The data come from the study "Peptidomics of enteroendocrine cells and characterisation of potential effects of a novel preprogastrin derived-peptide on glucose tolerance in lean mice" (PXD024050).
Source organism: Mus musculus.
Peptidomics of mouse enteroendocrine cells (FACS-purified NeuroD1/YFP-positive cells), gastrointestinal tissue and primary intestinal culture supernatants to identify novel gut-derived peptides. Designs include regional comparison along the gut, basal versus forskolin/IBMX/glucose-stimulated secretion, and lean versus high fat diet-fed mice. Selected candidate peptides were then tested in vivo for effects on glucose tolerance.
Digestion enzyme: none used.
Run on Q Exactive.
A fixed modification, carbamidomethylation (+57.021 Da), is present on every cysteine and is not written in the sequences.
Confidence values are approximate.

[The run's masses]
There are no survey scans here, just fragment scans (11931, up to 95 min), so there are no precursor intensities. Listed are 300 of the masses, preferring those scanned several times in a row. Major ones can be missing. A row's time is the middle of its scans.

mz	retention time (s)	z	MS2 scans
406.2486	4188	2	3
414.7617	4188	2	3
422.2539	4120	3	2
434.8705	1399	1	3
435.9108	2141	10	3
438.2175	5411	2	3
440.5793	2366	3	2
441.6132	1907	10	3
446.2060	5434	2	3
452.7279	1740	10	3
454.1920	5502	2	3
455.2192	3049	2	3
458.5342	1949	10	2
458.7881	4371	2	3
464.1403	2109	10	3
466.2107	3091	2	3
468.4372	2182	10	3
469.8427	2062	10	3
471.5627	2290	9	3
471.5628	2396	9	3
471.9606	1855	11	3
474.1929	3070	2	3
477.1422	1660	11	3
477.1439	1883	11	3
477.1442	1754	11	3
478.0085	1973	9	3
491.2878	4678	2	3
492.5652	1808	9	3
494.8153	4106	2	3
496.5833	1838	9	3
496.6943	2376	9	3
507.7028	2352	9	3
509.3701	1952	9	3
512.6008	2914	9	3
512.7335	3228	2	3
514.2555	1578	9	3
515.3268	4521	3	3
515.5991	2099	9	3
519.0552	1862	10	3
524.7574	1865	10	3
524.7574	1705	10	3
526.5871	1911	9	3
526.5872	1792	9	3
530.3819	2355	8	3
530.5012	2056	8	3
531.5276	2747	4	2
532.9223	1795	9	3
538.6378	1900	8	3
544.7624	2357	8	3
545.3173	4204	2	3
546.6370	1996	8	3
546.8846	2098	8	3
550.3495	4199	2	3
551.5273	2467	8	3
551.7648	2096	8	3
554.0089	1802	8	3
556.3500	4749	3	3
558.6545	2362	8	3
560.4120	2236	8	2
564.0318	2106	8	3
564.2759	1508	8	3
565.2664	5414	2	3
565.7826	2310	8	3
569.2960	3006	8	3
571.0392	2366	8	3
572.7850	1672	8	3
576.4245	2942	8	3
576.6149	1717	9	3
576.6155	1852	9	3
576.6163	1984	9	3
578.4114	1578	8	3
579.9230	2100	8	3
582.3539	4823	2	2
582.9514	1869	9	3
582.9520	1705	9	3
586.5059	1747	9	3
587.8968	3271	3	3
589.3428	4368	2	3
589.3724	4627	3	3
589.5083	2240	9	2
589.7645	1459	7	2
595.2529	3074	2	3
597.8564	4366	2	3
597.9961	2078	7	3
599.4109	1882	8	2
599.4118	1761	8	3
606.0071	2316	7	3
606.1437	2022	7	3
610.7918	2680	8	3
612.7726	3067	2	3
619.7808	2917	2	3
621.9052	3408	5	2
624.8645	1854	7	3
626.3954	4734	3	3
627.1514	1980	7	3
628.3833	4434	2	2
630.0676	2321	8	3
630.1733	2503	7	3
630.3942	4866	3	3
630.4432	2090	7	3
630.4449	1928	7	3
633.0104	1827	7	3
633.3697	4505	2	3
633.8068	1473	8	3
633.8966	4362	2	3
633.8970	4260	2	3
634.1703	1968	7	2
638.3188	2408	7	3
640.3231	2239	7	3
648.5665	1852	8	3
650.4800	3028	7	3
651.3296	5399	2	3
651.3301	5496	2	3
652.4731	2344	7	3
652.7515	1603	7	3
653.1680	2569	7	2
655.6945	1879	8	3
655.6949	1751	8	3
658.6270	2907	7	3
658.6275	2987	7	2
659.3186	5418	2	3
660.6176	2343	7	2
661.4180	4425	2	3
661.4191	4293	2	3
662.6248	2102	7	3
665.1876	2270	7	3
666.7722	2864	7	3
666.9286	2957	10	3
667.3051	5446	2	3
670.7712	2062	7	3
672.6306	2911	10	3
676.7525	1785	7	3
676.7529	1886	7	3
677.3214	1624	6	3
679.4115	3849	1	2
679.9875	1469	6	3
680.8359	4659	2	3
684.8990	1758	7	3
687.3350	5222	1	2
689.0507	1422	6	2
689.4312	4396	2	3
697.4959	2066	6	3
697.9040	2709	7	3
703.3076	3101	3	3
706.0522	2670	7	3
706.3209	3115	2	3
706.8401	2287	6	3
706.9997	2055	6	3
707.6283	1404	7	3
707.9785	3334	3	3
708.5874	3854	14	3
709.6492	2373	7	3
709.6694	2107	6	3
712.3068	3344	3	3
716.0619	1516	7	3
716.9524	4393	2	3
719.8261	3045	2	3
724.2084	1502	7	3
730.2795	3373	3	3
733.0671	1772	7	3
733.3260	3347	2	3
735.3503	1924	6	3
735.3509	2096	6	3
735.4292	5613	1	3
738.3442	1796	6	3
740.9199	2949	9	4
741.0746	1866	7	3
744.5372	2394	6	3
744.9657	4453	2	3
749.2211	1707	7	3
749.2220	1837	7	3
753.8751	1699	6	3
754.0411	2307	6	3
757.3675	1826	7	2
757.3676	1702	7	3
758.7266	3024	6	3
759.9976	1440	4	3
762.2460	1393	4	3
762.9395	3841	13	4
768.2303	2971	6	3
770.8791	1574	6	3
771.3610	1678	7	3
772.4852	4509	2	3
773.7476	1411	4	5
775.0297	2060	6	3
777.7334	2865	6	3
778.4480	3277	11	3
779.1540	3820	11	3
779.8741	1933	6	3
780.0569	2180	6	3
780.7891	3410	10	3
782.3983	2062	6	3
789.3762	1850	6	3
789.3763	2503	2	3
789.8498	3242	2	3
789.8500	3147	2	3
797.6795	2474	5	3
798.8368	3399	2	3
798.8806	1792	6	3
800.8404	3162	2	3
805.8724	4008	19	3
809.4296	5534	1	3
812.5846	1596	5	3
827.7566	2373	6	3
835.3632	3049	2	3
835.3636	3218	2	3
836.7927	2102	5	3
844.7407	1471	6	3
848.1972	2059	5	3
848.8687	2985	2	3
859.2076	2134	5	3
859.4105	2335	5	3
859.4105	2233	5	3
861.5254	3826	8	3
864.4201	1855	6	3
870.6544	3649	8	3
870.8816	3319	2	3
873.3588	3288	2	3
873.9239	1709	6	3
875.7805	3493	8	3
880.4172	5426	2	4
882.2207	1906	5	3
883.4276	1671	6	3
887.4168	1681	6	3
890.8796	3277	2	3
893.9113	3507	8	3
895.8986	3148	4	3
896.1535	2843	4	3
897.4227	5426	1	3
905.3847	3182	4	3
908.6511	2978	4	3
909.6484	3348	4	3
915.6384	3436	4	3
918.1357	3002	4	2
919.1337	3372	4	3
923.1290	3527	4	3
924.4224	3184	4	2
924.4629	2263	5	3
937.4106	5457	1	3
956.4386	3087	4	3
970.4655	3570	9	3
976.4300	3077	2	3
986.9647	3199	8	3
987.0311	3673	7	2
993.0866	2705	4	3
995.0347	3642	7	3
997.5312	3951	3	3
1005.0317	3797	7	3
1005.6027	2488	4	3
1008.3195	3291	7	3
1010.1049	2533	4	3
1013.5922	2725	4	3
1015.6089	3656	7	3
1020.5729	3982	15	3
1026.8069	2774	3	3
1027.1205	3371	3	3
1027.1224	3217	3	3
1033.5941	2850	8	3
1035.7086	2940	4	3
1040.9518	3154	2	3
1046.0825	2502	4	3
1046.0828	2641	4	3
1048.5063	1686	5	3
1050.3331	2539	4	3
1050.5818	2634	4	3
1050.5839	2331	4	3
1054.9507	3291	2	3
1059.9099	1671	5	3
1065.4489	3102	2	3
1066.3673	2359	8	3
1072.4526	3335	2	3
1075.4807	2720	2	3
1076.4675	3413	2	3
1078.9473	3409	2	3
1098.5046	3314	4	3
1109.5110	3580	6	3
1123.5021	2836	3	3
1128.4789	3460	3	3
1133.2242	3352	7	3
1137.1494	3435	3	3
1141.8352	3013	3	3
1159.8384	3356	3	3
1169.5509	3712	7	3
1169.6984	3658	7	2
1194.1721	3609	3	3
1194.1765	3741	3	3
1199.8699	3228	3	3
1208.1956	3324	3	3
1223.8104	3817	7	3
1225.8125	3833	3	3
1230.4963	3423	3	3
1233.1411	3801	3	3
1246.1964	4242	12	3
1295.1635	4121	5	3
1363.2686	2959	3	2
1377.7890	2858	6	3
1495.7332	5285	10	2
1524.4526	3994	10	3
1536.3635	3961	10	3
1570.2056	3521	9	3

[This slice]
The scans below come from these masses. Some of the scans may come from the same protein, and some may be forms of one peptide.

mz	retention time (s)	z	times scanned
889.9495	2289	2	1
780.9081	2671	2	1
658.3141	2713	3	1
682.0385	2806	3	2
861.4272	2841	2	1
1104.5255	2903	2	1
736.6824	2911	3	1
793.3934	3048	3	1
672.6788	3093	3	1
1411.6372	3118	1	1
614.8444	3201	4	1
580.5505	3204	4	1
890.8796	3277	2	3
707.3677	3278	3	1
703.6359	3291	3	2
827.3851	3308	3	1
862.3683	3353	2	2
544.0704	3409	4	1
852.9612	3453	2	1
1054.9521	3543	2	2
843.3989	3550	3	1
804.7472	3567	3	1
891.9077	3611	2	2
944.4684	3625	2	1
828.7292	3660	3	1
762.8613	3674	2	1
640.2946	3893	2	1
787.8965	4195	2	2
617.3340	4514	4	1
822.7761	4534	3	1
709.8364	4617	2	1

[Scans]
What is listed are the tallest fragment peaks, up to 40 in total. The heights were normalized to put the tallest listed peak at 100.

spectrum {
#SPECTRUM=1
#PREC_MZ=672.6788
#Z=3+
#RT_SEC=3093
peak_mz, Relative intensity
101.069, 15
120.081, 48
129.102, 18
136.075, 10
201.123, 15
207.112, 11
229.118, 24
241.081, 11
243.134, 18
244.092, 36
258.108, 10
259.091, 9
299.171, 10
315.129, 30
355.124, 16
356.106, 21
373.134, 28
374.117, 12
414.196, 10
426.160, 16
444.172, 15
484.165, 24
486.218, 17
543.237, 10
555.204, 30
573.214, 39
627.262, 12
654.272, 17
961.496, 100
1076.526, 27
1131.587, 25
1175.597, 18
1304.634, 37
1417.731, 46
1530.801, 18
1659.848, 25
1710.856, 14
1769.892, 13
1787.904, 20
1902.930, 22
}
Ion assignments: 961.496 = y8, 1076.526 = y9, 1175.597 = y10, 1304.634 = y11, 1417.731 = y12, 1530.801 = y13, 1659.848 = y14, 1787.904 = y15, 1902.930 = y16, 229.118 = b2, 486.218 = b4, 129.102 = y1-H2O, 1769.892 = y15-H2O, 201.123 = a2, 243.134 = int EI, 244.092 = int DQ, 258.108 = int QE, 355.124 = int DQE-H2O, 373.134 = int DQE, 101.069 = imm. Q
Putative peptide: LDQEIIEVDPDTKEMLK
Conf.: 0.99
From: Small ribosomal subunit protein eS17 (Rps17, P63276)

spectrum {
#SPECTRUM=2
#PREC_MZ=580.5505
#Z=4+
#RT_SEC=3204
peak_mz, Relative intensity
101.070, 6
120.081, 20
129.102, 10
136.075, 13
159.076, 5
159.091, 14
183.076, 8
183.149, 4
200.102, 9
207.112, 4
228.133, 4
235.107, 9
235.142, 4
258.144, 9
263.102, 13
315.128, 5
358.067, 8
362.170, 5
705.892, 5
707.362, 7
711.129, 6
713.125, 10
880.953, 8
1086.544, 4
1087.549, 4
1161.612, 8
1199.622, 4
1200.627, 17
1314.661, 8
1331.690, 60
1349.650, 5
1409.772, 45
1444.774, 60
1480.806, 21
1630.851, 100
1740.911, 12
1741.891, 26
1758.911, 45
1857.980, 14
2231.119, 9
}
Ion assignments: 1331.690 = y11, 1444.774 = y12, 1630.851 = y13, 1758.911 = y14, 1857.980 = y15, 707.362 = y17^3, 200.102 = b2, 315.128 = b3, 1314.661 = y11-NH3, 1740.911 = y14-H2O, 1741.891 = y14-NH3, 2231.119 = y18-NH3, 183.076 = b2-NH3, 228.133 = int VQ, 235.107 = int DF-CO, 263.102 = int DF, 362.170 = int DFV, 101.070 = imm. Q, 120.081 = imm. F, 159.091 = imm. W
Putative peptide: AQDFVQWLMNTKRNRNNIA
Conf.: 0.90
From: Pro-glucagon (Gcg, P55095)

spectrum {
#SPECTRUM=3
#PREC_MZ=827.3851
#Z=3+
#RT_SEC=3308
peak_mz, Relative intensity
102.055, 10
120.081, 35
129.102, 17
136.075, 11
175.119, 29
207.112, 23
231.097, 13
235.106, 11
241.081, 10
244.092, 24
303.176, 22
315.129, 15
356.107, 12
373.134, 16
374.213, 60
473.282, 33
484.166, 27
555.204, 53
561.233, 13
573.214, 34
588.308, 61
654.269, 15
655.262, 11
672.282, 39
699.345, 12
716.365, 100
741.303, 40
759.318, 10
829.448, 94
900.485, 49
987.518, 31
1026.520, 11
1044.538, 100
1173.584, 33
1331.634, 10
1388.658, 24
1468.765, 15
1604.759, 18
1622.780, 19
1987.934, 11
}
Ion assignments: 175.119 = y1, 303.176 = y2, 374.213 = y3, 473.282 = y4, 588.308 = y5, 716.365 = y6, 829.448 = y7, 900.485 = y8, 987.518 = y9, 1044.538 = y10, 1173.584 = y11, 1388.658 = y14, 1622.780 = y16, 573.214 = b5, 672.282 = b6, 759.318 = b7, 699.345 = y6-NH3, 1026.520 = y10-H2O, 1604.759 = y16-H2O, 241.081 = b2-H2O, 356.107 = b3-H2O, 484.166 = b4-H2O, 555.204 = b5-H2O, 654.269 = b6-H2O, 655.262 = b6-NH3, 741.303 = b7-H2O, 102.055 = a1, 231.097 = a2, 207.112 = int SF-CO, 235.106 = int SF, 244.092 = int DQ, 315.129 = int DQA, 373.134 = int EDQ, 120.081 = imm. F
Putative peptide: EEDQAVSVSFGGTEGSALQDVAQR
Conf.: 0.90
From: Alpha-defensin 29 (Defa29, P17533)

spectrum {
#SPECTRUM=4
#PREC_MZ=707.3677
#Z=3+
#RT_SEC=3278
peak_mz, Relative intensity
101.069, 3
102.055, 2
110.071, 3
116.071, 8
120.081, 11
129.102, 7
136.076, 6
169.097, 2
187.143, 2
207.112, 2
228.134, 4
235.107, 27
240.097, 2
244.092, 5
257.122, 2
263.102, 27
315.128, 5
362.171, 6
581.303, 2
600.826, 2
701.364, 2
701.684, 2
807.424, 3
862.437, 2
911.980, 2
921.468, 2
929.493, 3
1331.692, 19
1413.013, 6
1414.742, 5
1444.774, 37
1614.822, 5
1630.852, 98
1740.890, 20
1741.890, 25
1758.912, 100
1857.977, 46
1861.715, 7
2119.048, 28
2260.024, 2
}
Against scan 2, the neutral mass is about 199.09 Da lighter. The peaks in common include that scan's y11, y12, y13, y14 and y15.
Ion assignments: 701.364 = y6, 600.826 = y10^2, 1331.692 = y11, 1444.774 = y12, 1630.852 = y13, 1758.912 = y14, 1857.977 = y15, 929.493 = y15^2, 263.102 = b2, 362.171 = b3, 807.424 = y13-NH3^2, 1740.890 = y14-H2O, 1741.890 = y14-NH3, 235.107 = a2, 701.684 = precursor-NH3^3, 228.134 = int VQ, 101.069 = imm. Q, 120.081 = imm. F
Putative peptide: DFVQWLMNTKRNRNNIA
Conf.: 0.90
From: Pro-glucagon (Gcg, P55095)

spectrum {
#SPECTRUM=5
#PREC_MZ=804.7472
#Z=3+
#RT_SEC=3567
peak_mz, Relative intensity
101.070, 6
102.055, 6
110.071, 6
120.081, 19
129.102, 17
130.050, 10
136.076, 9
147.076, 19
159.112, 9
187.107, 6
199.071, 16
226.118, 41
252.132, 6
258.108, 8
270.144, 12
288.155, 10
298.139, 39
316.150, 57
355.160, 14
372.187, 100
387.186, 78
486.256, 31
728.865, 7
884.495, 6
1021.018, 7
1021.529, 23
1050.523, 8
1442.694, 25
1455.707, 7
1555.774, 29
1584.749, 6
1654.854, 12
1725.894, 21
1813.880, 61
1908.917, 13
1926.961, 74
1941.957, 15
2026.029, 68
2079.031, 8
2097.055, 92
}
Ion assignments: 147.076 = y1, 372.187 = y3, 884.495 = y8, 1813.880 = y16, 1926.961 = y17, 2026.029 = y18, 2097.055 = y19, 130.050 = b1, 316.150 = b3, 387.186 = b4, 486.256 = b5, 1941.957 = b18, 1021.018 = b19^2, 258.108 = y2-NH3, 355.160 = y3-NH3, 199.071 = b2-H2O, 298.139 = b3-H2O, 102.055 = a1, 288.155 = a3, 159.112 = int SV-CO, 187.107 = int SV, 226.118 = int PQ, 101.070 = imm. Q, 110.071 = imm. H, 120.081 = imm. F
Putative peptide: [Acetyl]-SSVAVLTQESFAEHRSGLVPQQ
Conf.: 0.99
From: Vigilin (Hdlbp, Q8VDJ3)

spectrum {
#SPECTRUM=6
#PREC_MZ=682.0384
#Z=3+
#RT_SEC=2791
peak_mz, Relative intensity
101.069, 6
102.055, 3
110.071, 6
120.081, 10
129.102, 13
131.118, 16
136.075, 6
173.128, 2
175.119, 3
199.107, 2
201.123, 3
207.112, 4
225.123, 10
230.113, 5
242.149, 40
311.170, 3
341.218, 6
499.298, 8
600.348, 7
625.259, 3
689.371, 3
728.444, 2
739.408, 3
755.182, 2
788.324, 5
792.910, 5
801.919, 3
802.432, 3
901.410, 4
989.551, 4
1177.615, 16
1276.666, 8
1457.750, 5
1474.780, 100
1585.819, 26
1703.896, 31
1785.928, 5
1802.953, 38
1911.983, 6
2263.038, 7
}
Ion assignments: 499.298 = y5, 600.348 = y6, 728.444 = y7, 989.551 = y9, 1177.615 = y11, 1276.666 = y12, 689.371 = y13^2, 1474.780 = y14, 801.919 = y15^2, 1703.896 = y16, 1802.953 = y17, 242.149 = b2, 341.218 = b3, 1457.750 = y14-NH3, 1585.819 = y15-NH3, 792.910 = y15-H2O^2, 1785.928 = y17-NH3, 225.123 = b2-NH3, 173.128 = int VT-CO, 199.107 = int PT, 201.123 = int VT, 230.113 = int TQ, 120.081 = imm. F
Putative peptide: LQVTQPTVGMNFKTPRGAV
Conf.: 0.99
From: Small ribosomal subunit protein eS17 (Rps17, P63276)

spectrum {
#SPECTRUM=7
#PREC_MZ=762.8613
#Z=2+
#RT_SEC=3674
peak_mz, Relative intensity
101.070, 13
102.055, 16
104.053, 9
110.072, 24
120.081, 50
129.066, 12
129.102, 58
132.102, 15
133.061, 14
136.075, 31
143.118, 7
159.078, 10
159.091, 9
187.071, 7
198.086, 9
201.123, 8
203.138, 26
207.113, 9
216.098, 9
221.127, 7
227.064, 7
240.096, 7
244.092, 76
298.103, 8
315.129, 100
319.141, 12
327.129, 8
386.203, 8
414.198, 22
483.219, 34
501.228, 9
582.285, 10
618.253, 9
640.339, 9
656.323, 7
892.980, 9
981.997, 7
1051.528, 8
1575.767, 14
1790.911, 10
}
Ion assignments: 132.102 = y1, 203.138 = y2, 244.092 = b2, 315.129 = b3, 414.198 = b4, 501.228 = b5, 227.064 = b2-NH3, 298.103 = b3-NH3, 483.219 = b5-H2O, 582.285 = b6-H2O, 216.098 = a2, 386.203 = a4, 159.078 = int GT, 187.071 = int EG, 101.070 = imm. Q, 102.055 = imm. E, 120.081 = imm. F
Putative peptide: DQAVSVSFGGTEGSAL
Conf.: 0.90
From: Alpha-defensin 29 (Defa29, P17533)

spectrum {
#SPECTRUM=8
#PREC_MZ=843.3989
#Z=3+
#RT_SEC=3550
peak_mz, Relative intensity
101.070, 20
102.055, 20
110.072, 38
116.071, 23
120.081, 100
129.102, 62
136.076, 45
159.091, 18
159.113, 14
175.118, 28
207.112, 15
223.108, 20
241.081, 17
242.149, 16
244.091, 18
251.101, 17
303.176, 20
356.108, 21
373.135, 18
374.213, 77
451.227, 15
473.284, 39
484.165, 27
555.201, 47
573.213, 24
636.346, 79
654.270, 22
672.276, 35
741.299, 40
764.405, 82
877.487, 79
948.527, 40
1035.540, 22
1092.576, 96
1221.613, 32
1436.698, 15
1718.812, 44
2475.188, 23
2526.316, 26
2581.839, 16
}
Ion assignments: 175.118 = y1, 303.176 = y2, 374.213 = y3, 473.284 = y4, 636.346 = y5, 764.405 = y6, 877.487 = y7, 948.527 = y8, 1035.540 = y9, 1092.576 = y10, 1221.613 = y11, 1436.698 = y14, 573.213 = b5, 672.276 = b6, 241.081 = b2-H2O, 356.108 = b3-H2O, 484.165 = b4-H2O, 555.201 = b5-H2O, 654.270 = b6-H2O, 741.299 = b7-H2O, 102.055 = a1, 242.149 = int LQ, 244.091 = int DQ, 373.135 = int EDQ, 101.070 = imm. Q, 120.081 = imm. F, 136.076 = imm. Y
Putative peptide: EEDQAVSVSFGGTEGSALQYVAQR
Conf.: 0.99
From: a variant or close relative of Alpha-defensin 29 (Defa29, P17533)

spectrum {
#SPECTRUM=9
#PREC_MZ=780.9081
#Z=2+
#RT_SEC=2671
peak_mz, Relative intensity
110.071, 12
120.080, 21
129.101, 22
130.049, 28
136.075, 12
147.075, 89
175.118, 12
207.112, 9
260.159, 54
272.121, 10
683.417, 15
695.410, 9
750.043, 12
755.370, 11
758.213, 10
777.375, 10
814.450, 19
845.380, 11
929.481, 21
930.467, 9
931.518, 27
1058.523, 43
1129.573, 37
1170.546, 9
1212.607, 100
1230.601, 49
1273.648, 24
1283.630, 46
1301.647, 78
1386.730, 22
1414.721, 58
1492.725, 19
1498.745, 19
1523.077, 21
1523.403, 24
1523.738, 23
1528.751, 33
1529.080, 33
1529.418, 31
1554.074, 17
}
Ion assignments: 147.075 = y1, 260.159 = y2, 683.417 = b6, 814.450 = b7, 929.481 = b8, 1058.523 = b9, 1129.573 = b10, 1230.601 = b11, 1301.647 = b12, 1414.721 = b13, 130.049 = y1-NH3, 1212.607 = b11-H2O, 1283.630 = b12-H2O, 1273.648 = a12, 1386.730 = a13
Putative peptide: LVRSQVMDEATALQ
Conf.: 0.99
From: Plectin (Plec, Q9QXS1)

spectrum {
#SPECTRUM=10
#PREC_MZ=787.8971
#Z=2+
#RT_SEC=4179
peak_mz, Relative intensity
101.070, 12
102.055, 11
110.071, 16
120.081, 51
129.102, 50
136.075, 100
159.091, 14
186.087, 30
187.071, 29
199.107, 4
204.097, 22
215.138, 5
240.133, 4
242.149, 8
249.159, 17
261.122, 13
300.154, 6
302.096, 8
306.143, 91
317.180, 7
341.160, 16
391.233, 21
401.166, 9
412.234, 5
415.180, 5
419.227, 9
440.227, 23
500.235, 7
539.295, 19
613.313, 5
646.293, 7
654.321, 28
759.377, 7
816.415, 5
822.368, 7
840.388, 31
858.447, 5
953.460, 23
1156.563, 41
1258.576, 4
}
Ion assignments: 204.097 = y2, 317.180 = y3, 1156.563 = y11, 306.143 = b3, 419.227 = b4, 759.377 = b7, 858.447 = b8, 186.087 = y2-H2O, 187.071 = y2-NH3, 300.154 = y3-NH3, 391.233 = a4, 242.149 = int IQ, 302.096 = int DGE, 341.160 = int PGW, 401.166 = int VDGE, 415.180 = int DGEI, 440.227 = int PGWV, 539.295 = int PGWVV, 654.321 = int PGWVVD, 101.070 = imm. Q, 102.055 = imm. E, 136.075 = imm. Y, 159.091 = imm. W
Putative peptide: AAYIPGWVVDGEIQG
Conf.: 0.90
From: Calcium-activated chloride channel regulator 4A (Clca4a, Q6Q473)

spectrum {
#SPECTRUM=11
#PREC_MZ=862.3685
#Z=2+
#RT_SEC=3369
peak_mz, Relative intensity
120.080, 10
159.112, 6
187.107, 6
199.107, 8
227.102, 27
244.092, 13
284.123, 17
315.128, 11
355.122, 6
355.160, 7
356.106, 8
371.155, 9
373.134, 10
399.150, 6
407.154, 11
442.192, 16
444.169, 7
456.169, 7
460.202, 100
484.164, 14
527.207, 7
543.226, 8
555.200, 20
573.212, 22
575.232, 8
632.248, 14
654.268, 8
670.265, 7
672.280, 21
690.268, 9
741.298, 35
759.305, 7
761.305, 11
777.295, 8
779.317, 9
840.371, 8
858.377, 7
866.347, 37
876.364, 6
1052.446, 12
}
Ion assignments: 460.202 = y5, 575.232 = y6, 632.248 = y7, 779.317 = y8, 866.347 = y9, 1052.446 = y11, 573.212 = b5, 672.280 = b6, 759.305 = b7, 858.377 = b8, 442.192 = y5-H2O, 761.305 = y8-H2O, 356.106 = b3-H2O, 484.164 = b4-H2O, 555.200 = b5-H2O, 654.268 = b6-H2O, 741.298 = b7-H2O, 840.371 = b8-H2O, 159.112 = int VS-CO, 187.107 = int VS, 199.107 = int PE-CO, 227.102 = int PE, 244.092 = int DQ, 284.123 = int PEG, 315.128 = int DQA, 355.122 = int EDQ-H2O, 355.160 = int PEGA, 373.134 = int EDQ, 399.150 = int GDPE, 407.154 = int SFGD, 444.169 = int EDQA, 120.080 = imm. F
Putative peptide: EEDQAVSVSFGDPEGAS
Conf.: 0.55
Alternative assignments: EEDQAVSVSFGDPEGSA (prob. 0.35)
The evidence is split between these peptides.
From: Alpha-defensin 24 (Defa24, Q5G865), if the peptide is right

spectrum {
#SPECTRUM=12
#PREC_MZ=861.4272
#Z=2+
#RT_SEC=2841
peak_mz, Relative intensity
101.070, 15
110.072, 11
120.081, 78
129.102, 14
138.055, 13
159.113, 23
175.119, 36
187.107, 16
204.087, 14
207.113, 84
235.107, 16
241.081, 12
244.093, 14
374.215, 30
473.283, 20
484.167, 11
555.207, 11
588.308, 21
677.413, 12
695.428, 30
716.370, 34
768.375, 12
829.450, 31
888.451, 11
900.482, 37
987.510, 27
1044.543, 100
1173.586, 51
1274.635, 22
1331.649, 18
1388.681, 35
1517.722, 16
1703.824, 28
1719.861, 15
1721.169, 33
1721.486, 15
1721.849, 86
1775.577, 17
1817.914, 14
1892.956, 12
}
Compared with scan 3, the neutral mass is about 758.29 Da lighter. Shared peaks include scan 3's y5, y6, y7, y8, y9, y10, y11 and y14.
Ion assignments: 175.119 = y1, 374.215 = y3, 473.283 = y4, 588.308 = y5, 716.370 = y6, 829.450 = y7, 900.482 = y8, 987.510 = y9, 1044.543 = y10, 1173.586 = y11, 1274.635 = y12, 1331.649 = y13, 1388.681 = y14, 768.375 = y15^2, 187.107 = b2, 1517.722 = y15-H2O, 159.113 = a2, 1721.849 = precursor, 207.113 = int SF-CO, 235.107 = int SF, 244.093 = int QD, 101.070 = imm. Q, 120.081 = imm. F
Putative peptide: VSFGGTEGSALQDVAQR
Conf.: 0.99
From: Alpha-defensin 29 (Defa29, P17533)

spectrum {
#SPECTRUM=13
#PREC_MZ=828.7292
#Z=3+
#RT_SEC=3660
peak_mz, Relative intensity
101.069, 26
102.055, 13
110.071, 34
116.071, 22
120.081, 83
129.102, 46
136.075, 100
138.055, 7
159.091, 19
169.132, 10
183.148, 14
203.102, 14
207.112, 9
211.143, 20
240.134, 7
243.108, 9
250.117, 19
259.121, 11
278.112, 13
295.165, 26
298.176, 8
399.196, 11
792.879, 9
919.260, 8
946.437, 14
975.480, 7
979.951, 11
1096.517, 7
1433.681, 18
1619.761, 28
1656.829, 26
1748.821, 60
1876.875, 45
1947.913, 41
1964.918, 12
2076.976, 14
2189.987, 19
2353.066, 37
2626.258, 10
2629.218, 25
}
Ion assignments: 295.165 = y2, 211.143 = b2, 1433.681 = b14, 1619.761 = b15, 1748.821 = b16, 1876.875 = b17, 1947.913 = b18, 2189.987 = b20, 2353.066 = b21, 183.148 = a2, 243.108 = int QN, 250.117 = int NY-CO, 278.112 = int NY, 298.176 = int PLS, 101.069 = imm. Q, 102.055 = imm. E, 110.071 = imm. H, 136.075 = imm. Y, 159.091 = imm. W
Putative peptide: LPLSQEAGDVSAHQWEQAQNYL
Conf.: 0.90
From: Matrilysin (Mmp7, Q10738)

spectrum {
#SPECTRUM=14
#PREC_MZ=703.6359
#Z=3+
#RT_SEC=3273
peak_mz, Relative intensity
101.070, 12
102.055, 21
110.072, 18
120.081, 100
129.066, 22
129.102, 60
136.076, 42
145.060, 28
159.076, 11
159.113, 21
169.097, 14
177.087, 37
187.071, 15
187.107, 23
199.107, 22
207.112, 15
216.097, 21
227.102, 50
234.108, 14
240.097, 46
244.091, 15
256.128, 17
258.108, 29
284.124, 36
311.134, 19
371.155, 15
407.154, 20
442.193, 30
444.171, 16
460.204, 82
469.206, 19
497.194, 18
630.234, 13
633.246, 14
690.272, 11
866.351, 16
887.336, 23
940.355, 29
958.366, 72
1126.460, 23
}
Ion assignments: 177.087 = y2, 234.108 = y3, 460.204 = y5, 866.351 = y9, 258.108 = b2, 887.336 = b8, 958.366 = b9, 159.076 = y2-H2O, 216.097 = y3-H2O, 442.193 = y5-H2O, 240.097 = b2-H2O, 311.134 = b3-H2O, 497.194 = b5-H2O, 940.355 = b9-H2O, 1126.460 = b11-H2O, 102.055 = a1, 129.066 = int AG, 145.060 = int GS, 159.113 = int VS-CO, 169.097 = int VS-H2O, 187.071 = int GE, 187.107 = int VS, 199.107 = int PE-CO, 227.102 = int PE, 244.091 = int DQ, 284.124 = int PEG, 371.155 = int PEGS, 407.154 = int SFGD, 444.171 = int EDQA, 101.070 = imm. Q, 120.081 = imm. F
Putative peptide: EQAGEEDQAVSVSFGDPEGSA
Conf.: 0.90
From: Uncharacterized protein (Q8C1P0)

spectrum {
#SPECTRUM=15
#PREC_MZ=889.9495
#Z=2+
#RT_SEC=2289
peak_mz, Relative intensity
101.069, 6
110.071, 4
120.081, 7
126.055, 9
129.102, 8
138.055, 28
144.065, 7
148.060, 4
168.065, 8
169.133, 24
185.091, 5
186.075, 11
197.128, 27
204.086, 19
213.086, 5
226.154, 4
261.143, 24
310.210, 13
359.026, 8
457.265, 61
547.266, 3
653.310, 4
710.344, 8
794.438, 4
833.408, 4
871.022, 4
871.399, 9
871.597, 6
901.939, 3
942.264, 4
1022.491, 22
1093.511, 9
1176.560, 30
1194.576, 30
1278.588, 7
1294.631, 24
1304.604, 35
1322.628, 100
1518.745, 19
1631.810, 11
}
Ion assignments: 148.060 = y1, 261.143 = y2, 457.265 = y4, 1022.491 = b9, 1093.511 = b10, 547.266 = b10^2, 1194.576 = b11, 1322.628 = b12, 710.344 = b13^2, 1518.745 = b14, 1631.810 = b15, 1176.560 = b11-H2O, 1304.604 = b12-H2O, 653.310 = b12-NH3^2, 1294.631 = a12, 169.133 = int PV-CO, 197.128 = int PV, 310.210 = int PVL, 101.069 = imm. Q
Putative peptide: NPPRPETTEATQPVLE
Conf.: 0.90
From: Calcium-activated chloride channel regulator 4A (Clca4a, Q6Q473)

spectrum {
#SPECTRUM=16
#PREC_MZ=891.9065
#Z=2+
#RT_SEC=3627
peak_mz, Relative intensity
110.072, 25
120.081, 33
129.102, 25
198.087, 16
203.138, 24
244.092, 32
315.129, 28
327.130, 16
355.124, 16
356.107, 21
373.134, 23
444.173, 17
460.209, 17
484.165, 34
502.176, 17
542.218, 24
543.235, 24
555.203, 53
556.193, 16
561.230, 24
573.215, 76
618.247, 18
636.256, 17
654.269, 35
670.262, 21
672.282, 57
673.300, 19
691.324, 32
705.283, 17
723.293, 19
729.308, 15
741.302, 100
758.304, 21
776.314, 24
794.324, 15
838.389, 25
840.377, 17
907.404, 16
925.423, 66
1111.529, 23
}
Against scan 7, this peptide measures about 258.09 Da heavier. The peaks in common include scan 7's y2. Shifted by that mass: scan 7's b2 to 502.176 (b4 here), b3 to 573.215 (b5 here), b4 to 672.282 (b6 here).
Ion assignments: 203.138 = y2, 691.324 = y8, 838.389 = y9, 925.423 = y10, 1111.529 = y12, 502.176 = b4, 573.215 = b5, 672.282 = b6, 356.107 = b3-H2O, 484.165 = b4-H2O, 555.203 = b5-H2O, 556.193 = b5-NH3, 654.269 = b6-H2O, 741.302 = b7-H2O, 840.377 = b8-H2O, 244.092 = int DQ, 315.129 = int DQA, 355.124 = int EDQ-H2O, 373.134 = int EDQ, 444.173 = int EDQA, 120.081 = imm. F
Putative peptide: EEDQAVSVSFGGTEGSAL
Conf.: 0.90
From: Alpha-defensin 29 (Defa29, P17533)

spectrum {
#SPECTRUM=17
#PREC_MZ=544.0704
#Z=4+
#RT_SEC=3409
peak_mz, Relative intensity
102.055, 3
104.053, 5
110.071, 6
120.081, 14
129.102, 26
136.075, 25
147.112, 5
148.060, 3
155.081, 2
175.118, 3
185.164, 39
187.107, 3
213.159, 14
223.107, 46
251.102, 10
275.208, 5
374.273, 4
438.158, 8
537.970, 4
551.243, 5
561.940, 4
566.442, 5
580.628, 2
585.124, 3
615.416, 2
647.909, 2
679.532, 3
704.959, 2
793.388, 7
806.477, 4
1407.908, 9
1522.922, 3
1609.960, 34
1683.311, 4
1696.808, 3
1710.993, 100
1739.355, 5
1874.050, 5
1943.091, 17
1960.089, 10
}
Ion assignments: 147.112 = y1, 275.208 = y2, 374.273 = y3, 615.416 = y5, 647.909 = y11^2, 1407.908 = y12, 1522.922 = y13, 1609.960 = y14, 1710.993 = y15, 1874.050 = y16, 213.159 = b2, 129.102 = y1-H2O, 1943.091 = y17-H2O, 185.164 = a2, 187.107 = int VS, 223.107 = int SY-CO, 251.102 = int SY, 136.075 = imm. Y
Putative peptide: IVSYTSDLPRIVVDQIVKK
Conf.: 0.99
From: Matrilysin (Mmp7, Q10738)

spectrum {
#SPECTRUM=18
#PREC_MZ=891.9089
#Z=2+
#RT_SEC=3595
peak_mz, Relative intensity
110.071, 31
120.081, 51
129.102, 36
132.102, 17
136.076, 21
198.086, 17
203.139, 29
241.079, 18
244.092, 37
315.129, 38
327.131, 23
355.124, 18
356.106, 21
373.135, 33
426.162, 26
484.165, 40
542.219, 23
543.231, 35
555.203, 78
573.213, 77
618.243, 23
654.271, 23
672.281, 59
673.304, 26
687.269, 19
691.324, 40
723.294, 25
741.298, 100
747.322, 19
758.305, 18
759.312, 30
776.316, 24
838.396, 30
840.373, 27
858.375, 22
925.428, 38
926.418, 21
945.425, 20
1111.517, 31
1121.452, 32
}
Same precursor as scan 16. The peaks in common include scan 16's b5, b6, y2, y8, y9, y10 and y12.
Ion assignments: 132.102 = y1, 203.139 = y2, 691.324 = y8, 838.396 = y9, 925.428 = y10, 1111.517 = y12, 573.213 = b5, 672.281 = b6, 759.312 = b7, 858.375 = b8, 945.425 = b9, 673.304 = y8-H2O, 241.079 = b2-H2O, 356.106 = b3-H2O, 484.165 = b4-H2O, 555.203 = b5-H2O, 654.271 = b6-H2O, 741.298 = b7-H2O, 840.373 = b8-H2O, 244.092 = int DQ, 315.129 = int DQA, 355.124 = int EDQ-H2O, 373.135 = int EDQ, 120.081 = imm. F
Putative peptide: EEDQAVSVSFGGTEGSAL
Conf.: 0.90
From: Alpha-defensin 29 (Defa29, P17533)

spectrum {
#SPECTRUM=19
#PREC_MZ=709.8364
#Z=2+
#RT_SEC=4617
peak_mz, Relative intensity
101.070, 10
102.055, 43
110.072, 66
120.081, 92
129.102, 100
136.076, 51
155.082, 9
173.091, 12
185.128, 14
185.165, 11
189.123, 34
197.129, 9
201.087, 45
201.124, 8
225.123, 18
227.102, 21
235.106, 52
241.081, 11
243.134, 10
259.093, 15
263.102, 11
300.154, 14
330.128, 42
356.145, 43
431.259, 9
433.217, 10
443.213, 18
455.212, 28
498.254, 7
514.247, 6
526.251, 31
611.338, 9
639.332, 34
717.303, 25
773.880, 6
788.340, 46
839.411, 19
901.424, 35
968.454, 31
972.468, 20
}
Ion assignments: 189.123 = y2, 263.102 = b2, 717.303 = b6, 788.340 = b7, 901.424 = b8, 972.468 = b9, 300.154 = y3-H2O, 235.106 = a2, 330.128 = int AEE, 356.145 = int PEE, 443.213 = int IAEE, 455.212 = int PEEV, 526.251 = int PEEVA, 639.332 = int PEEVAI, 102.055 = imm. E, 120.081 = imm. F
Putative peptide: DFPEEVAIAEELG
Conf.: 0.99
From: Pro-glucagon (Gcg, P55095)

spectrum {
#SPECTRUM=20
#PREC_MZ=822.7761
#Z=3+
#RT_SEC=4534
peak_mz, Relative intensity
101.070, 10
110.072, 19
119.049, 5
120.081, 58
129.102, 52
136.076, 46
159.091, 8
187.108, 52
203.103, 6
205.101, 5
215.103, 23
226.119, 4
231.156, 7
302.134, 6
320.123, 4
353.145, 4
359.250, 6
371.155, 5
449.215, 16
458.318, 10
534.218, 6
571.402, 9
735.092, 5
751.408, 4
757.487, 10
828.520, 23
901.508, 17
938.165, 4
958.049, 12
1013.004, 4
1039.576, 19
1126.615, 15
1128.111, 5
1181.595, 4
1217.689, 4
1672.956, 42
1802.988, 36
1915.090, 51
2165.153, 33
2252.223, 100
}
Ion assignments: 231.156 = y2, 359.250 = y3, 458.318 = y4, 571.402 = y5, 757.487 = y6, 828.520 = y7, 1672.956 = y15, 901.508 = y16^2, 1915.090 = y17, 958.049 = y17^2, 1039.576 = y18^2, 2165.153 = y19, 2252.223 = y20, 1126.615 = y20^2, 751.408 = y20^3, 215.103 = b2, 302.134 = b3, 371.155 = b4-H2O, 534.218 = b5-H2O, 187.108 = a2, 101.070 = imm. Q, 120.081 = imm. F, 136.076 = imm. Y, 159.091 = imm. W
Putative peptide: DVSSYLEGQAAKEFIAWLVKGR-[Amidated]
Conf.: 0.99
From: Pro-glucagon (Gcg, P55095)

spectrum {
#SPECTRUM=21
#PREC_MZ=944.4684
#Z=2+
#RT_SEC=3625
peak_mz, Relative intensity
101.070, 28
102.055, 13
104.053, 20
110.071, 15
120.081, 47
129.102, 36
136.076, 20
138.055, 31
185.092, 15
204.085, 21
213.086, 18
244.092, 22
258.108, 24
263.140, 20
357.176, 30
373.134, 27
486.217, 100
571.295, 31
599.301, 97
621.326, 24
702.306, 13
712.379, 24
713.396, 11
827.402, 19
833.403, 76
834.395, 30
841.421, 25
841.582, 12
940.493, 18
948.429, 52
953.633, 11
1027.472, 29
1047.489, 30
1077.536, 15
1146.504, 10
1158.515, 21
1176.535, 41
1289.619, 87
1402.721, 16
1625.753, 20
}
Compared with scan 1, the neutral mass is about 128.09 Da lighter. Shared peaks include scan 1's b4. Moved by the same mass: scan 1's y8 to 833.403 (y7 here), y9 to 948.429 (y8 here), y10 to 1047.489 (y9 here), y11 to 1176.535 (y10 here), y12 to 1289.619 (y11 here).
Ion assignments: 263.140 = y2, 621.326 = y5, 833.403 = y7, 948.429 = y8, 1047.489 = y9, 1176.535 = y10, 1289.619 = y11, 1402.721 = y12, 357.176 = b3, 486.217 = b4, 599.301 = b5, 712.379 = b6, 841.421 = b7, 940.493 = b8, 1158.515 = y10-H2O, 185.092 = int DP-CO, 213.086 = int DP, 244.092 = int DQ, 258.108 = int QE, 373.134 = int DQE, 702.306 = int PDTKEM, 101.070 = imm. Q, 102.055 = imm. E, 104.053 = imm. M
Putative peptide: LDQEIIEVDPDTKEML
Conf.: 0.99
From: Small ribosomal subunit protein eS17 (Rps17, P63276)

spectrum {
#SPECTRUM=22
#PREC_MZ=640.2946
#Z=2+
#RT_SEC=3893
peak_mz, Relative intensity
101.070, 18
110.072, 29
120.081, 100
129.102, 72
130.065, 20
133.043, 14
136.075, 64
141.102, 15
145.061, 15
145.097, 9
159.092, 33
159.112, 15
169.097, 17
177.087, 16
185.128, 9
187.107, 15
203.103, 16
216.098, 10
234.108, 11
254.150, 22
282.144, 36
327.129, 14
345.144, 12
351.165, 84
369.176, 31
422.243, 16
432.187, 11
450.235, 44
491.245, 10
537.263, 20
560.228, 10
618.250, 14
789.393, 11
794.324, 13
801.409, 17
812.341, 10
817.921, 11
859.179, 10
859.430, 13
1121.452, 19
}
Ion assignments: 177.087 = y2, 234.108 = y3, 812.341 = y9, 282.144 = b3, 369.176 = b4, 216.098 = y3-H2O, 345.144 = y4-H2O, 560.228 = y7-H2O, 794.324 = y9-H2O, 351.165 = b4-H2O, 450.235 = b5-H2O, 537.263 = b6-H2O, 254.150 = a3, 145.061 = int GS, 159.112 = int VS-CO, 169.097 = int VS-H2O, 187.107 = int VS, 101.070 = imm. Q, 120.081 = imm. F
Putative peptide: [Gln->pyro-Glu]-QAVSVSFGGTEGSA
Conf.: 0.90
From: Alpha-defensin 29 (Defa29, P17533)

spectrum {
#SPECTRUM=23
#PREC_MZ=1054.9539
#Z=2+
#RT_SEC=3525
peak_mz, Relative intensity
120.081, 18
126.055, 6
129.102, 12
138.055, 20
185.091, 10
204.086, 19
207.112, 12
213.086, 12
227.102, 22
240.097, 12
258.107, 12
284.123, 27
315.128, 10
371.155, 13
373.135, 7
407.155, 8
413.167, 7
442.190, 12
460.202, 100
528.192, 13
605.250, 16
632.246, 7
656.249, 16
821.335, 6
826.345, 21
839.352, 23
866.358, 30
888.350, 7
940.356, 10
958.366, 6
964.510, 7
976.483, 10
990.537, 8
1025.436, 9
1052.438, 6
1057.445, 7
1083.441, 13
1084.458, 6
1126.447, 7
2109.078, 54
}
The same neutral mass as scan 14, at another charge, but 4 min later. The peaks in common include that scan's b2, b9, y5 and y9.
Ion assignments: 460.202 = y5, 632.246 = y7, 866.358 = y9, 1052.438 = y11, 258.107 = b2, 958.366 = b9, 1057.445 = b10, 442.190 = y5-H2O, 240.097 = b2-H2O, 940.356 = b9-H2O, 1126.447 = b11-H2O, 284.123 = int PEG, 315.128 = int DQA, 371.155 = int PEGS, 373.135 = int EDQ, 407.155 = int SFGD, 120.081 = imm. F
Putative peptide: EQAGEEDQAVSVSFGDPEGSA
Conf.: 0.90
From: Uncharacterized protein (Q8C1P0)

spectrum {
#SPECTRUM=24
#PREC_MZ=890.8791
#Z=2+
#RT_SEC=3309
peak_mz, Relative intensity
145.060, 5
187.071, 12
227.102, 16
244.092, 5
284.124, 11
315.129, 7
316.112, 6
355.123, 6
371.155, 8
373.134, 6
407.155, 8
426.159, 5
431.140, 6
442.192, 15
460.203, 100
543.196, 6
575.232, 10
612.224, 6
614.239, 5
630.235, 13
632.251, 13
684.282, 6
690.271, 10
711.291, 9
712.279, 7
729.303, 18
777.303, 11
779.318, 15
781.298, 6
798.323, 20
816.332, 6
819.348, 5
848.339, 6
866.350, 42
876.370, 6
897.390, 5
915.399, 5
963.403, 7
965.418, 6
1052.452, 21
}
Ion assignments: 460.203 = y5, 575.232 = y6, 632.251 = y7, 779.318 = y8, 866.350 = y9, 965.418 = y10, 1052.452 = y11, 187.071 = b2, 316.112 = b3, 431.140 = b4, 630.235 = b6, 729.303 = b7, 816.332 = b8, 915.399 = b9, 442.192 = y5-H2O, 614.239 = y7-H2O, 848.339 = y9-H2O, 612.224 = b6-H2O, 711.291 = b7-H2O, 712.279 = b7-NH3, 798.323 = b8-H2O, 897.390 = b9-H2O, 227.102 = int PE, 244.092 = int DQ, 284.124 = int PEG, 315.129 = int DQA, 355.123 = int EDQ-H2O, 373.134 = int EDQ, 407.155 = int SFGD
Putative peptide: GEEDQAVSVSFGDPEGAS
Conf.: 0.65
Alternative assignments: GEEDQAVSVSFGDPEGSA (prob. 0.25)
The evidence is split between these peptides.

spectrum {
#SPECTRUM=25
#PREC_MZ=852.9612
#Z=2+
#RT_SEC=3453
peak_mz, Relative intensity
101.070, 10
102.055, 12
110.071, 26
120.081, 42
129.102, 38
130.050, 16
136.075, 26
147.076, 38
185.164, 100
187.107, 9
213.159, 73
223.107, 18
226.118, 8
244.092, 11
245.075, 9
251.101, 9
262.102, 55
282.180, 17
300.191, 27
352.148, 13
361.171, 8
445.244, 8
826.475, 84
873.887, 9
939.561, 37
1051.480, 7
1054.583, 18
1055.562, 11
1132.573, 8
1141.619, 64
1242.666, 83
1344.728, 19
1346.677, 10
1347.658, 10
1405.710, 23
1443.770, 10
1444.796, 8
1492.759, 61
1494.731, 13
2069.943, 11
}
Relative to scan 17, the neutral mass is about 468.34 Da lighter. Recurring here: that scan's b2. Shifted by that mass: scan 17's y5 to 147.076 (y1 here), y12 to 939.561 (y8 here), y13 to 1054.583 (y9 here), y14 to 1141.619 (y10 here), y15 to 1242.666 (y11 here).
Ion assignments: 147.076 = y1, 262.102 = y2, 361.171 = y3, 826.475 = y7, 939.561 = y8, 1054.583 = y9, 1141.619 = y10, 1242.666 = y11, 1492.759 = y13, 213.159 = b2, 300.191 = b3, 130.050 = y1-NH3, 244.092 = y2-H2O, 245.075 = y2-NH3, 282.180 = b3-H2O, 445.244 = b4-H2O, 185.164 = a2, 187.107 = int VS, 223.107 = int SY-CO, 251.101 = int SY, 352.148 = int SYT, 101.070 = imm. Q, 136.075 = imm. Y
Putative peptide: IVSYTSDLPRIVVDQ
Conf.: 0.99
From: Matrilysin (Mmp7, Q10738)

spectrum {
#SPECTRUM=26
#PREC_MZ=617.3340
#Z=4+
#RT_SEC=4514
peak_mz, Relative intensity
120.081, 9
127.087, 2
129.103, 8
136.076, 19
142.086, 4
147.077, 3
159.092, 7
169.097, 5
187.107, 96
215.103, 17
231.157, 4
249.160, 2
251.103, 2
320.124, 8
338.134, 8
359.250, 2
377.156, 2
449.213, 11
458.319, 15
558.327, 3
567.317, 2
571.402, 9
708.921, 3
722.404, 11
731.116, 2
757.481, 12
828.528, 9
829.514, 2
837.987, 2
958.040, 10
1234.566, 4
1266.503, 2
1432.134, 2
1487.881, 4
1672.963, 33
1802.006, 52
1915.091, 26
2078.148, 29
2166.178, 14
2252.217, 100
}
The same neutral mass as scan 20, in a different charge state and at about the same time. Shared peaks include scan 20's y4, y5, y6, y7, y15, y17, y17^2 and y20.
Ion assignments: 231.157 = y2, 359.250 = y3, 458.319 = y4, 571.402 = y5, 757.481 = y6, 828.528 = y7, 708.921 = y12^2, 1487.881 = y13, 1672.963 = y15, 558.327 = y15^3, 1802.006 = y16, 1915.091 = y17, 958.040 = y17^2, 2078.148 = y18, 722.404 = y19^3, 2252.217 = y20, 215.103 = b2, 187.107 = a2, 251.103 = int SY, 320.124 = int SSY-H2O, 338.134 = int SSY, 120.081 = imm. F, 136.076 = imm. Y, 159.092 = imm. W
Putative peptide: DVSSYLEGQAAKEFIAWLVKGR-[Amidated]
Conf.: 0.99
From: Pro-glucagon (Gcg, P55095)

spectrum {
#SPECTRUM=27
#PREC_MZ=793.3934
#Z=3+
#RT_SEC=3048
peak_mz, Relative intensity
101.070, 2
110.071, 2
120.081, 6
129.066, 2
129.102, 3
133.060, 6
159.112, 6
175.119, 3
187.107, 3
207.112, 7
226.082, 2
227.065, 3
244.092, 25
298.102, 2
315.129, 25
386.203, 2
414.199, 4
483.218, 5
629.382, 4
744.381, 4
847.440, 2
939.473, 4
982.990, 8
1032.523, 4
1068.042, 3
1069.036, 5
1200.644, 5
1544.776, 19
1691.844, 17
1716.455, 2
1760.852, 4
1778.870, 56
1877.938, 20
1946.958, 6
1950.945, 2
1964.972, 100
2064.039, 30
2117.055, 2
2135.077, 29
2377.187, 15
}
Relative to scan 7, the neutral mass is about 853.45 Da heavier. The peaks in common include that scan's b2, b3 and b4.
Ion assignments: 175.119 = y1, 629.382 = y5, 1200.644 = y11, 744.381 = y14^2, 1544.776 = y15, 1691.844 = y16, 1778.870 = y17, 1877.938 = y18, 939.473 = y18^2, 1964.972 = y19, 982.990 = y19^2, 2064.039 = y20, 1032.523 = y20^2, 2135.077 = y21, 1068.042 = y21^2, 244.092 = b2, 315.129 = b3, 414.199 = b4, 1760.852 = y17-H2O, 1946.958 = y19-H2O, 2117.055 = y21-H2O, 226.082 = b2-H2O, 227.065 = b2-NH3, 298.102 = b3-NH3, 483.218 = b5-H2O, 386.203 = a4, 159.112 = int VS-CO, 187.107 = int VS, 101.070 = imm. Q, 120.081 = imm. F
Putative peptide: DQAVSVSFGGTEGSALQDVAQRR
Conf.: 0.99
From: Alpha-defensin 29 (Defa29, P17533)

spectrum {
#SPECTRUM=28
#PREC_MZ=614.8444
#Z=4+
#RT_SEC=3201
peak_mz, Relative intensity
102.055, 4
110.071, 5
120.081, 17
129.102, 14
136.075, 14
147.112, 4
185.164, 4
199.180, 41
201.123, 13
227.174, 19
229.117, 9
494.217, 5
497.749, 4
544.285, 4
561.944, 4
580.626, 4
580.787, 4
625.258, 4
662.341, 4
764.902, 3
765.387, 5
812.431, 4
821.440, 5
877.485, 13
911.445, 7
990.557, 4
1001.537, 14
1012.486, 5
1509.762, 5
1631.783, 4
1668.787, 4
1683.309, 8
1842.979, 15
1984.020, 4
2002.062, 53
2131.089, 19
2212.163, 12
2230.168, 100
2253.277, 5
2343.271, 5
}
Ion assignments: 147.112 = y1, 877.485 = y7, 990.557 = y8, 2002.062 = y17, 1001.537 = y17^2, 2131.089 = y18, 2230.168 = y19, 2343.271 = y20, 227.174 = b2, 129.102 = y1-H2O, 2212.163 = y19-H2O, 199.180 = a2, 201.123 = int VE-CO, 229.117 = int VE, 102.055 = imm. E, 120.081 = imm. F
Putative peptide: LIVEPSRELAEQTLNNVKQFK
Conf.: 0.90
From: ATP-dependent RNA helicase DDX1 (Ddx1, Q91VR5)

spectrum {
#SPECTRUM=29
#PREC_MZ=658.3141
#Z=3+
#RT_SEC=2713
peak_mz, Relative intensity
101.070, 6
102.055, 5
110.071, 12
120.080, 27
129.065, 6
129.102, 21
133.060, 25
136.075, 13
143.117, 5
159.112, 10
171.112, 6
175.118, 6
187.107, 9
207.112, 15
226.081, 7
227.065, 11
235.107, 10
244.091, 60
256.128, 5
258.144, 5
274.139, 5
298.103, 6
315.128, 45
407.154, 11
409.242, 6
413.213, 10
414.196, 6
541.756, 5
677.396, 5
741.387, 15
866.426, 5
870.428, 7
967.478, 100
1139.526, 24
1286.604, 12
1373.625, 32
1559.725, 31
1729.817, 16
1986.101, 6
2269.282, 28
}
Ion assignments: 413.213 = y3, 207.112 = y3^2, 741.387 = y7, 870.428 = y8, 967.478 = y9, 541.756 = y10^2, 1139.526 = y11, 1286.604 = y12, 1373.625 = y13, 1559.725 = y15, 1729.817 = y17, 244.091 = b2, 315.128 = b3, 414.196 = b4, 129.102 = y1-H2O, 258.144 = y2-H2O, 226.081 = b2-H2O, 227.065 = b2-NH3, 298.103 = b3-NH3, 143.117 = int AV-CO, 159.112 = int VS-CO, 171.112 = int AV, 187.107 = int VS, 235.107 = int SF, 256.128 = int SVS-H2O, 274.139 = int SVS, 407.154 = int SFGD, 101.070 = imm. Q, 102.055 = imm. E, 110.071 = imm. H, 120.080 = imm. F
Putative peptide: DQAVSVSFGDPEGSALHEK
Conf.: 0.99
From: Alpha-defensin 20 (Defa20, Q45VN2)

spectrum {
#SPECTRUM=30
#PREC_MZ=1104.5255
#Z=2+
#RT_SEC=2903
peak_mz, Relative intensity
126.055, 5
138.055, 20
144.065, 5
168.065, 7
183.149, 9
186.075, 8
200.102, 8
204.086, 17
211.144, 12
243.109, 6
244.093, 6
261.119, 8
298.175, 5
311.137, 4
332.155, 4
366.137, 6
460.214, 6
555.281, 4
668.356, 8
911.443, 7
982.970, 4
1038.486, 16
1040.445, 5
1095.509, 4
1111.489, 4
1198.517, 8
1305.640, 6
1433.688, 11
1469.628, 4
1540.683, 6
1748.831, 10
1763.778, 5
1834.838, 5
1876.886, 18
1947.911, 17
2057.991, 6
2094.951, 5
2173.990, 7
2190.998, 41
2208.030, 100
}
Relative to scan 13, this peptide measures about 276.13 Da lighter. Shared peaks include scan 13's b2, b14, b16, b17 and b18.
Ion assignments: 261.119 = y2, 332.155 = y3, 460.214 = y4, 1040.445 = y8, 1111.489 = y9, 1198.517 = y10, 1469.628 = y13, 1540.683 = y14, 2094.951 = y19, 211.144 = b2, 668.356 = b6, 911.443 = b9, 1305.640 = b13, 1433.688 = b14, 1748.831 = b16, 1876.886 = b17, 1947.911 = b18, 1038.486 = b19^2, 243.109 = y2-H2O, 244.093 = y2-NH3, 2057.991 = b19-H2O, 183.149 = a2, 1095.509 = precursor-H2O^2, 2208.030 = precursor, 200.102 = int QA, 298.175 = int PLS
Putative peptide: LPLSQEAGDVSAHQWEQAQN
Conf.: 0.90
From: Matrilysin (Mmp7, Q10738)

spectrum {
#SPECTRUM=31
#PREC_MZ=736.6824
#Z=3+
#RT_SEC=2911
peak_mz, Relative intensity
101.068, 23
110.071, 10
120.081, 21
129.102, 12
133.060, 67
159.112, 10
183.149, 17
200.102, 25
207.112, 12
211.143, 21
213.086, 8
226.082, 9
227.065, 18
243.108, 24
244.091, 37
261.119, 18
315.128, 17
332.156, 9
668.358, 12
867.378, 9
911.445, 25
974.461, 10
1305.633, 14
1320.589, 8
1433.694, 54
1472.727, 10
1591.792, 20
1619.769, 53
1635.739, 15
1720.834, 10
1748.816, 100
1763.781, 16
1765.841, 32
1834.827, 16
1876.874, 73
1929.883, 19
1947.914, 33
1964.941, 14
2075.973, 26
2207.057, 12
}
The same neutral mass as scan 30, at another charge and at about the same time. Shared peaks include that scan's b9, b13, b14, b16, b17, b18, y2 and y3.
Ion assignments: 133.060 = y1, 261.119 = y2, 332.156 = y3, 211.143 = b2, 668.358 = b6, 911.445 = b9, 1305.633 = b13, 1433.694 = b14, 1619.769 = b15, 1748.816 = b16, 1876.874 = b17, 1947.914 = b18, 974.461 = b18^2, 2075.973 = b19, 243.108 = y2-H2O, 244.091 = y2-NH3, 315.128 = y3-NH3, 183.149 = a2, 200.102 = int QA, 110.071 = imm. H
Putative peptide: LPLSQEAGDVSAHQWEQAQN
Conf.: 0.98
From: Matrilysin (Mmp7, Q10738)

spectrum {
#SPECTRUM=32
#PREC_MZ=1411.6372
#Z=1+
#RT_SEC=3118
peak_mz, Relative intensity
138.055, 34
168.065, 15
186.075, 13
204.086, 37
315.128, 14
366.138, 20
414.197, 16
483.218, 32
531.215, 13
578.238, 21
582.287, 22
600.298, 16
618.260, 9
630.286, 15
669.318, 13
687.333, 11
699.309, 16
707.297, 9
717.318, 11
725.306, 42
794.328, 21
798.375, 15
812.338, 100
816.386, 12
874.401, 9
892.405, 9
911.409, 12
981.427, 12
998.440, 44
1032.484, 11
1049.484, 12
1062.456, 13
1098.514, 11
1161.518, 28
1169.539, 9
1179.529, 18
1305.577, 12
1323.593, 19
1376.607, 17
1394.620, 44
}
Against scan 27, this peptide measures about 966.53 Da lighter. The peaks in common include that scan's b3 and b4. Moved by the same mass: that scan's y15 to 578.238 (y7 here), y16 to 725.306 (y8 here), y17 to 812.338 (y9 here), y18 to 911.409 (y10 here), y19 to 998.440 (y11 here).
Ion assignments: 578.238 = y7, 725.306 = y8, 812.338 = y9, 911.409 = y10, 998.440 = y11, 315.128 = b3, 414.197 = b4, 600.298 = b6, 687.333 = b7, 1049.484 = b11, 707.297 = y8-H2O, 794.328 = y9-H2O, 669.318 = b7-H2O, 816.386 = b8-H2O, 874.401 = b9-NH3
Putative peptide: DQAVSVSFGGTEGSA
Conf.: 0.99
From: Alpha-defensin 29 (Defa29, P17533)

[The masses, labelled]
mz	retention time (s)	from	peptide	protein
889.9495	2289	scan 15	NPPRPETTEATQPVLE	Clca4a
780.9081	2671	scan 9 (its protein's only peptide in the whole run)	LVRSQVMDEATALQ	Plec (rests on one peptide)
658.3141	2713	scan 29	DQAVSVSFGDPEGSALHEK	Defa20
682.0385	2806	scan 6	LQVTQPTVGMNFKTPRGAV	Rps17
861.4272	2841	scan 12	VSFGGTEGSALQDVAQR	Defa29
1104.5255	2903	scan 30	LPLSQEAGDVSAHQWEQAQN	Mmp7
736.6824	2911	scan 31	LPLSQEAGDVSAHQWEQAQN	Mmp7
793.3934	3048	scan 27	DQAVSVSFGGTEGSALQDVAQRR	Defa29
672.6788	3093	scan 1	LDQEIIEVDPDTKEMLK	Rps17
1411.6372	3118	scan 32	DQAVSVSFGGTEGSA	Defa29
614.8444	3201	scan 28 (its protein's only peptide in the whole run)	LIVEPSRELAEQTLNNVKQFK	Ddx1 (rests on one peptide)
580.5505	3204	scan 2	AQDFVQWLMNTKRNRNNIA	Gcg
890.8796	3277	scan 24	GEEDQAVSVSFGDPEGAS (uncertain)	-
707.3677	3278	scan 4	DFVQWLMNTKRNRNNIA	Gcg
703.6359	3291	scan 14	EQAGEEDQAVSVSFGDPEGSA	Uncharacterized protein (Q8C1P0)
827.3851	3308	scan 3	EEDQAVSVSFGGTEGSALQDVAQR	Defa29
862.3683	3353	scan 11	EEDQAVSVSFGDPEGAS (uncertain)	Defa24, if the peptide is right
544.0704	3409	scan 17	IVSYTSDLPRIVVDQIVKK	Mmp7
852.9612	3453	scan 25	IVSYTSDLPRIVVDQ	Mmp7
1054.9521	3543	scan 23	EQAGEEDQAVSVSFGDPEGSA	Uncharacterized protein (Q8C1P0)
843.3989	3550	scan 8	EEDQAVSVSFGGTEGSALQYVAQR	a variant or close relative of Defa29
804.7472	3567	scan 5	[Acetyl]-SSVAVLTQESFAEHRSGLVPQQ	Hdlbp
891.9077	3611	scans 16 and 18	EEDQAVSVSFGGTEGSAL	Defa29
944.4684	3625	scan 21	LDQEIIEVDPDTKEML	Rps17
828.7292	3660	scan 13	LPLSQEAGDVSAHQWEQAQNYL	Mmp7
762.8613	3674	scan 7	DQAVSVSFGGTEGSAL	Defa29
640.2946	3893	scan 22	[Gln->pyro-Glu]-QAVSVSFGGTEGSA	Defa29
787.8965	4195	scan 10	AAYIPGWVVDGEIQG	Clca4a
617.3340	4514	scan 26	DVSSYLEGQAAKEFIAWLVKGR-[Amidated]	Gcg
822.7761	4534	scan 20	DVSSYLEGQAAKEFIAWLVKGR-[Amidated]	Gcg
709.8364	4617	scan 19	DFPEEVAIAEELG	Gcg

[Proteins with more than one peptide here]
- Scans 1, 6 and 21: 3 peptides of Small ribosomal subunit protein eS17 (Rps17, P63276). These scans cover residues 91-107 and 117-135 of its 135 residues.
- Scans 2, 4, 19, 20 and 26: 4 peptides of Pro-glucagon (Gcg, P55095). These scans cover residues 71-89, 106-127 and 131-143 of its 180 residues.
- Scans 3, 7, 8, 12, 16, 18, 22, 27 and 32: 8 peptides of Alpha-defensin 29 (Defa29, P17533) or of its close relatives.
- Scans 10 and 15: 2 peptides of Calcium-activated chloride channel regulator 4A (Clca4a, Q6Q473). These scans cover residues 699-729 of its 924 residues.
- Scans 13, 17, 25, 30 and 31: 4 peptides of Matrilysin (Mmp7, Q10738). These scans cover residues 18-39 and 113-131 of its 264 residues.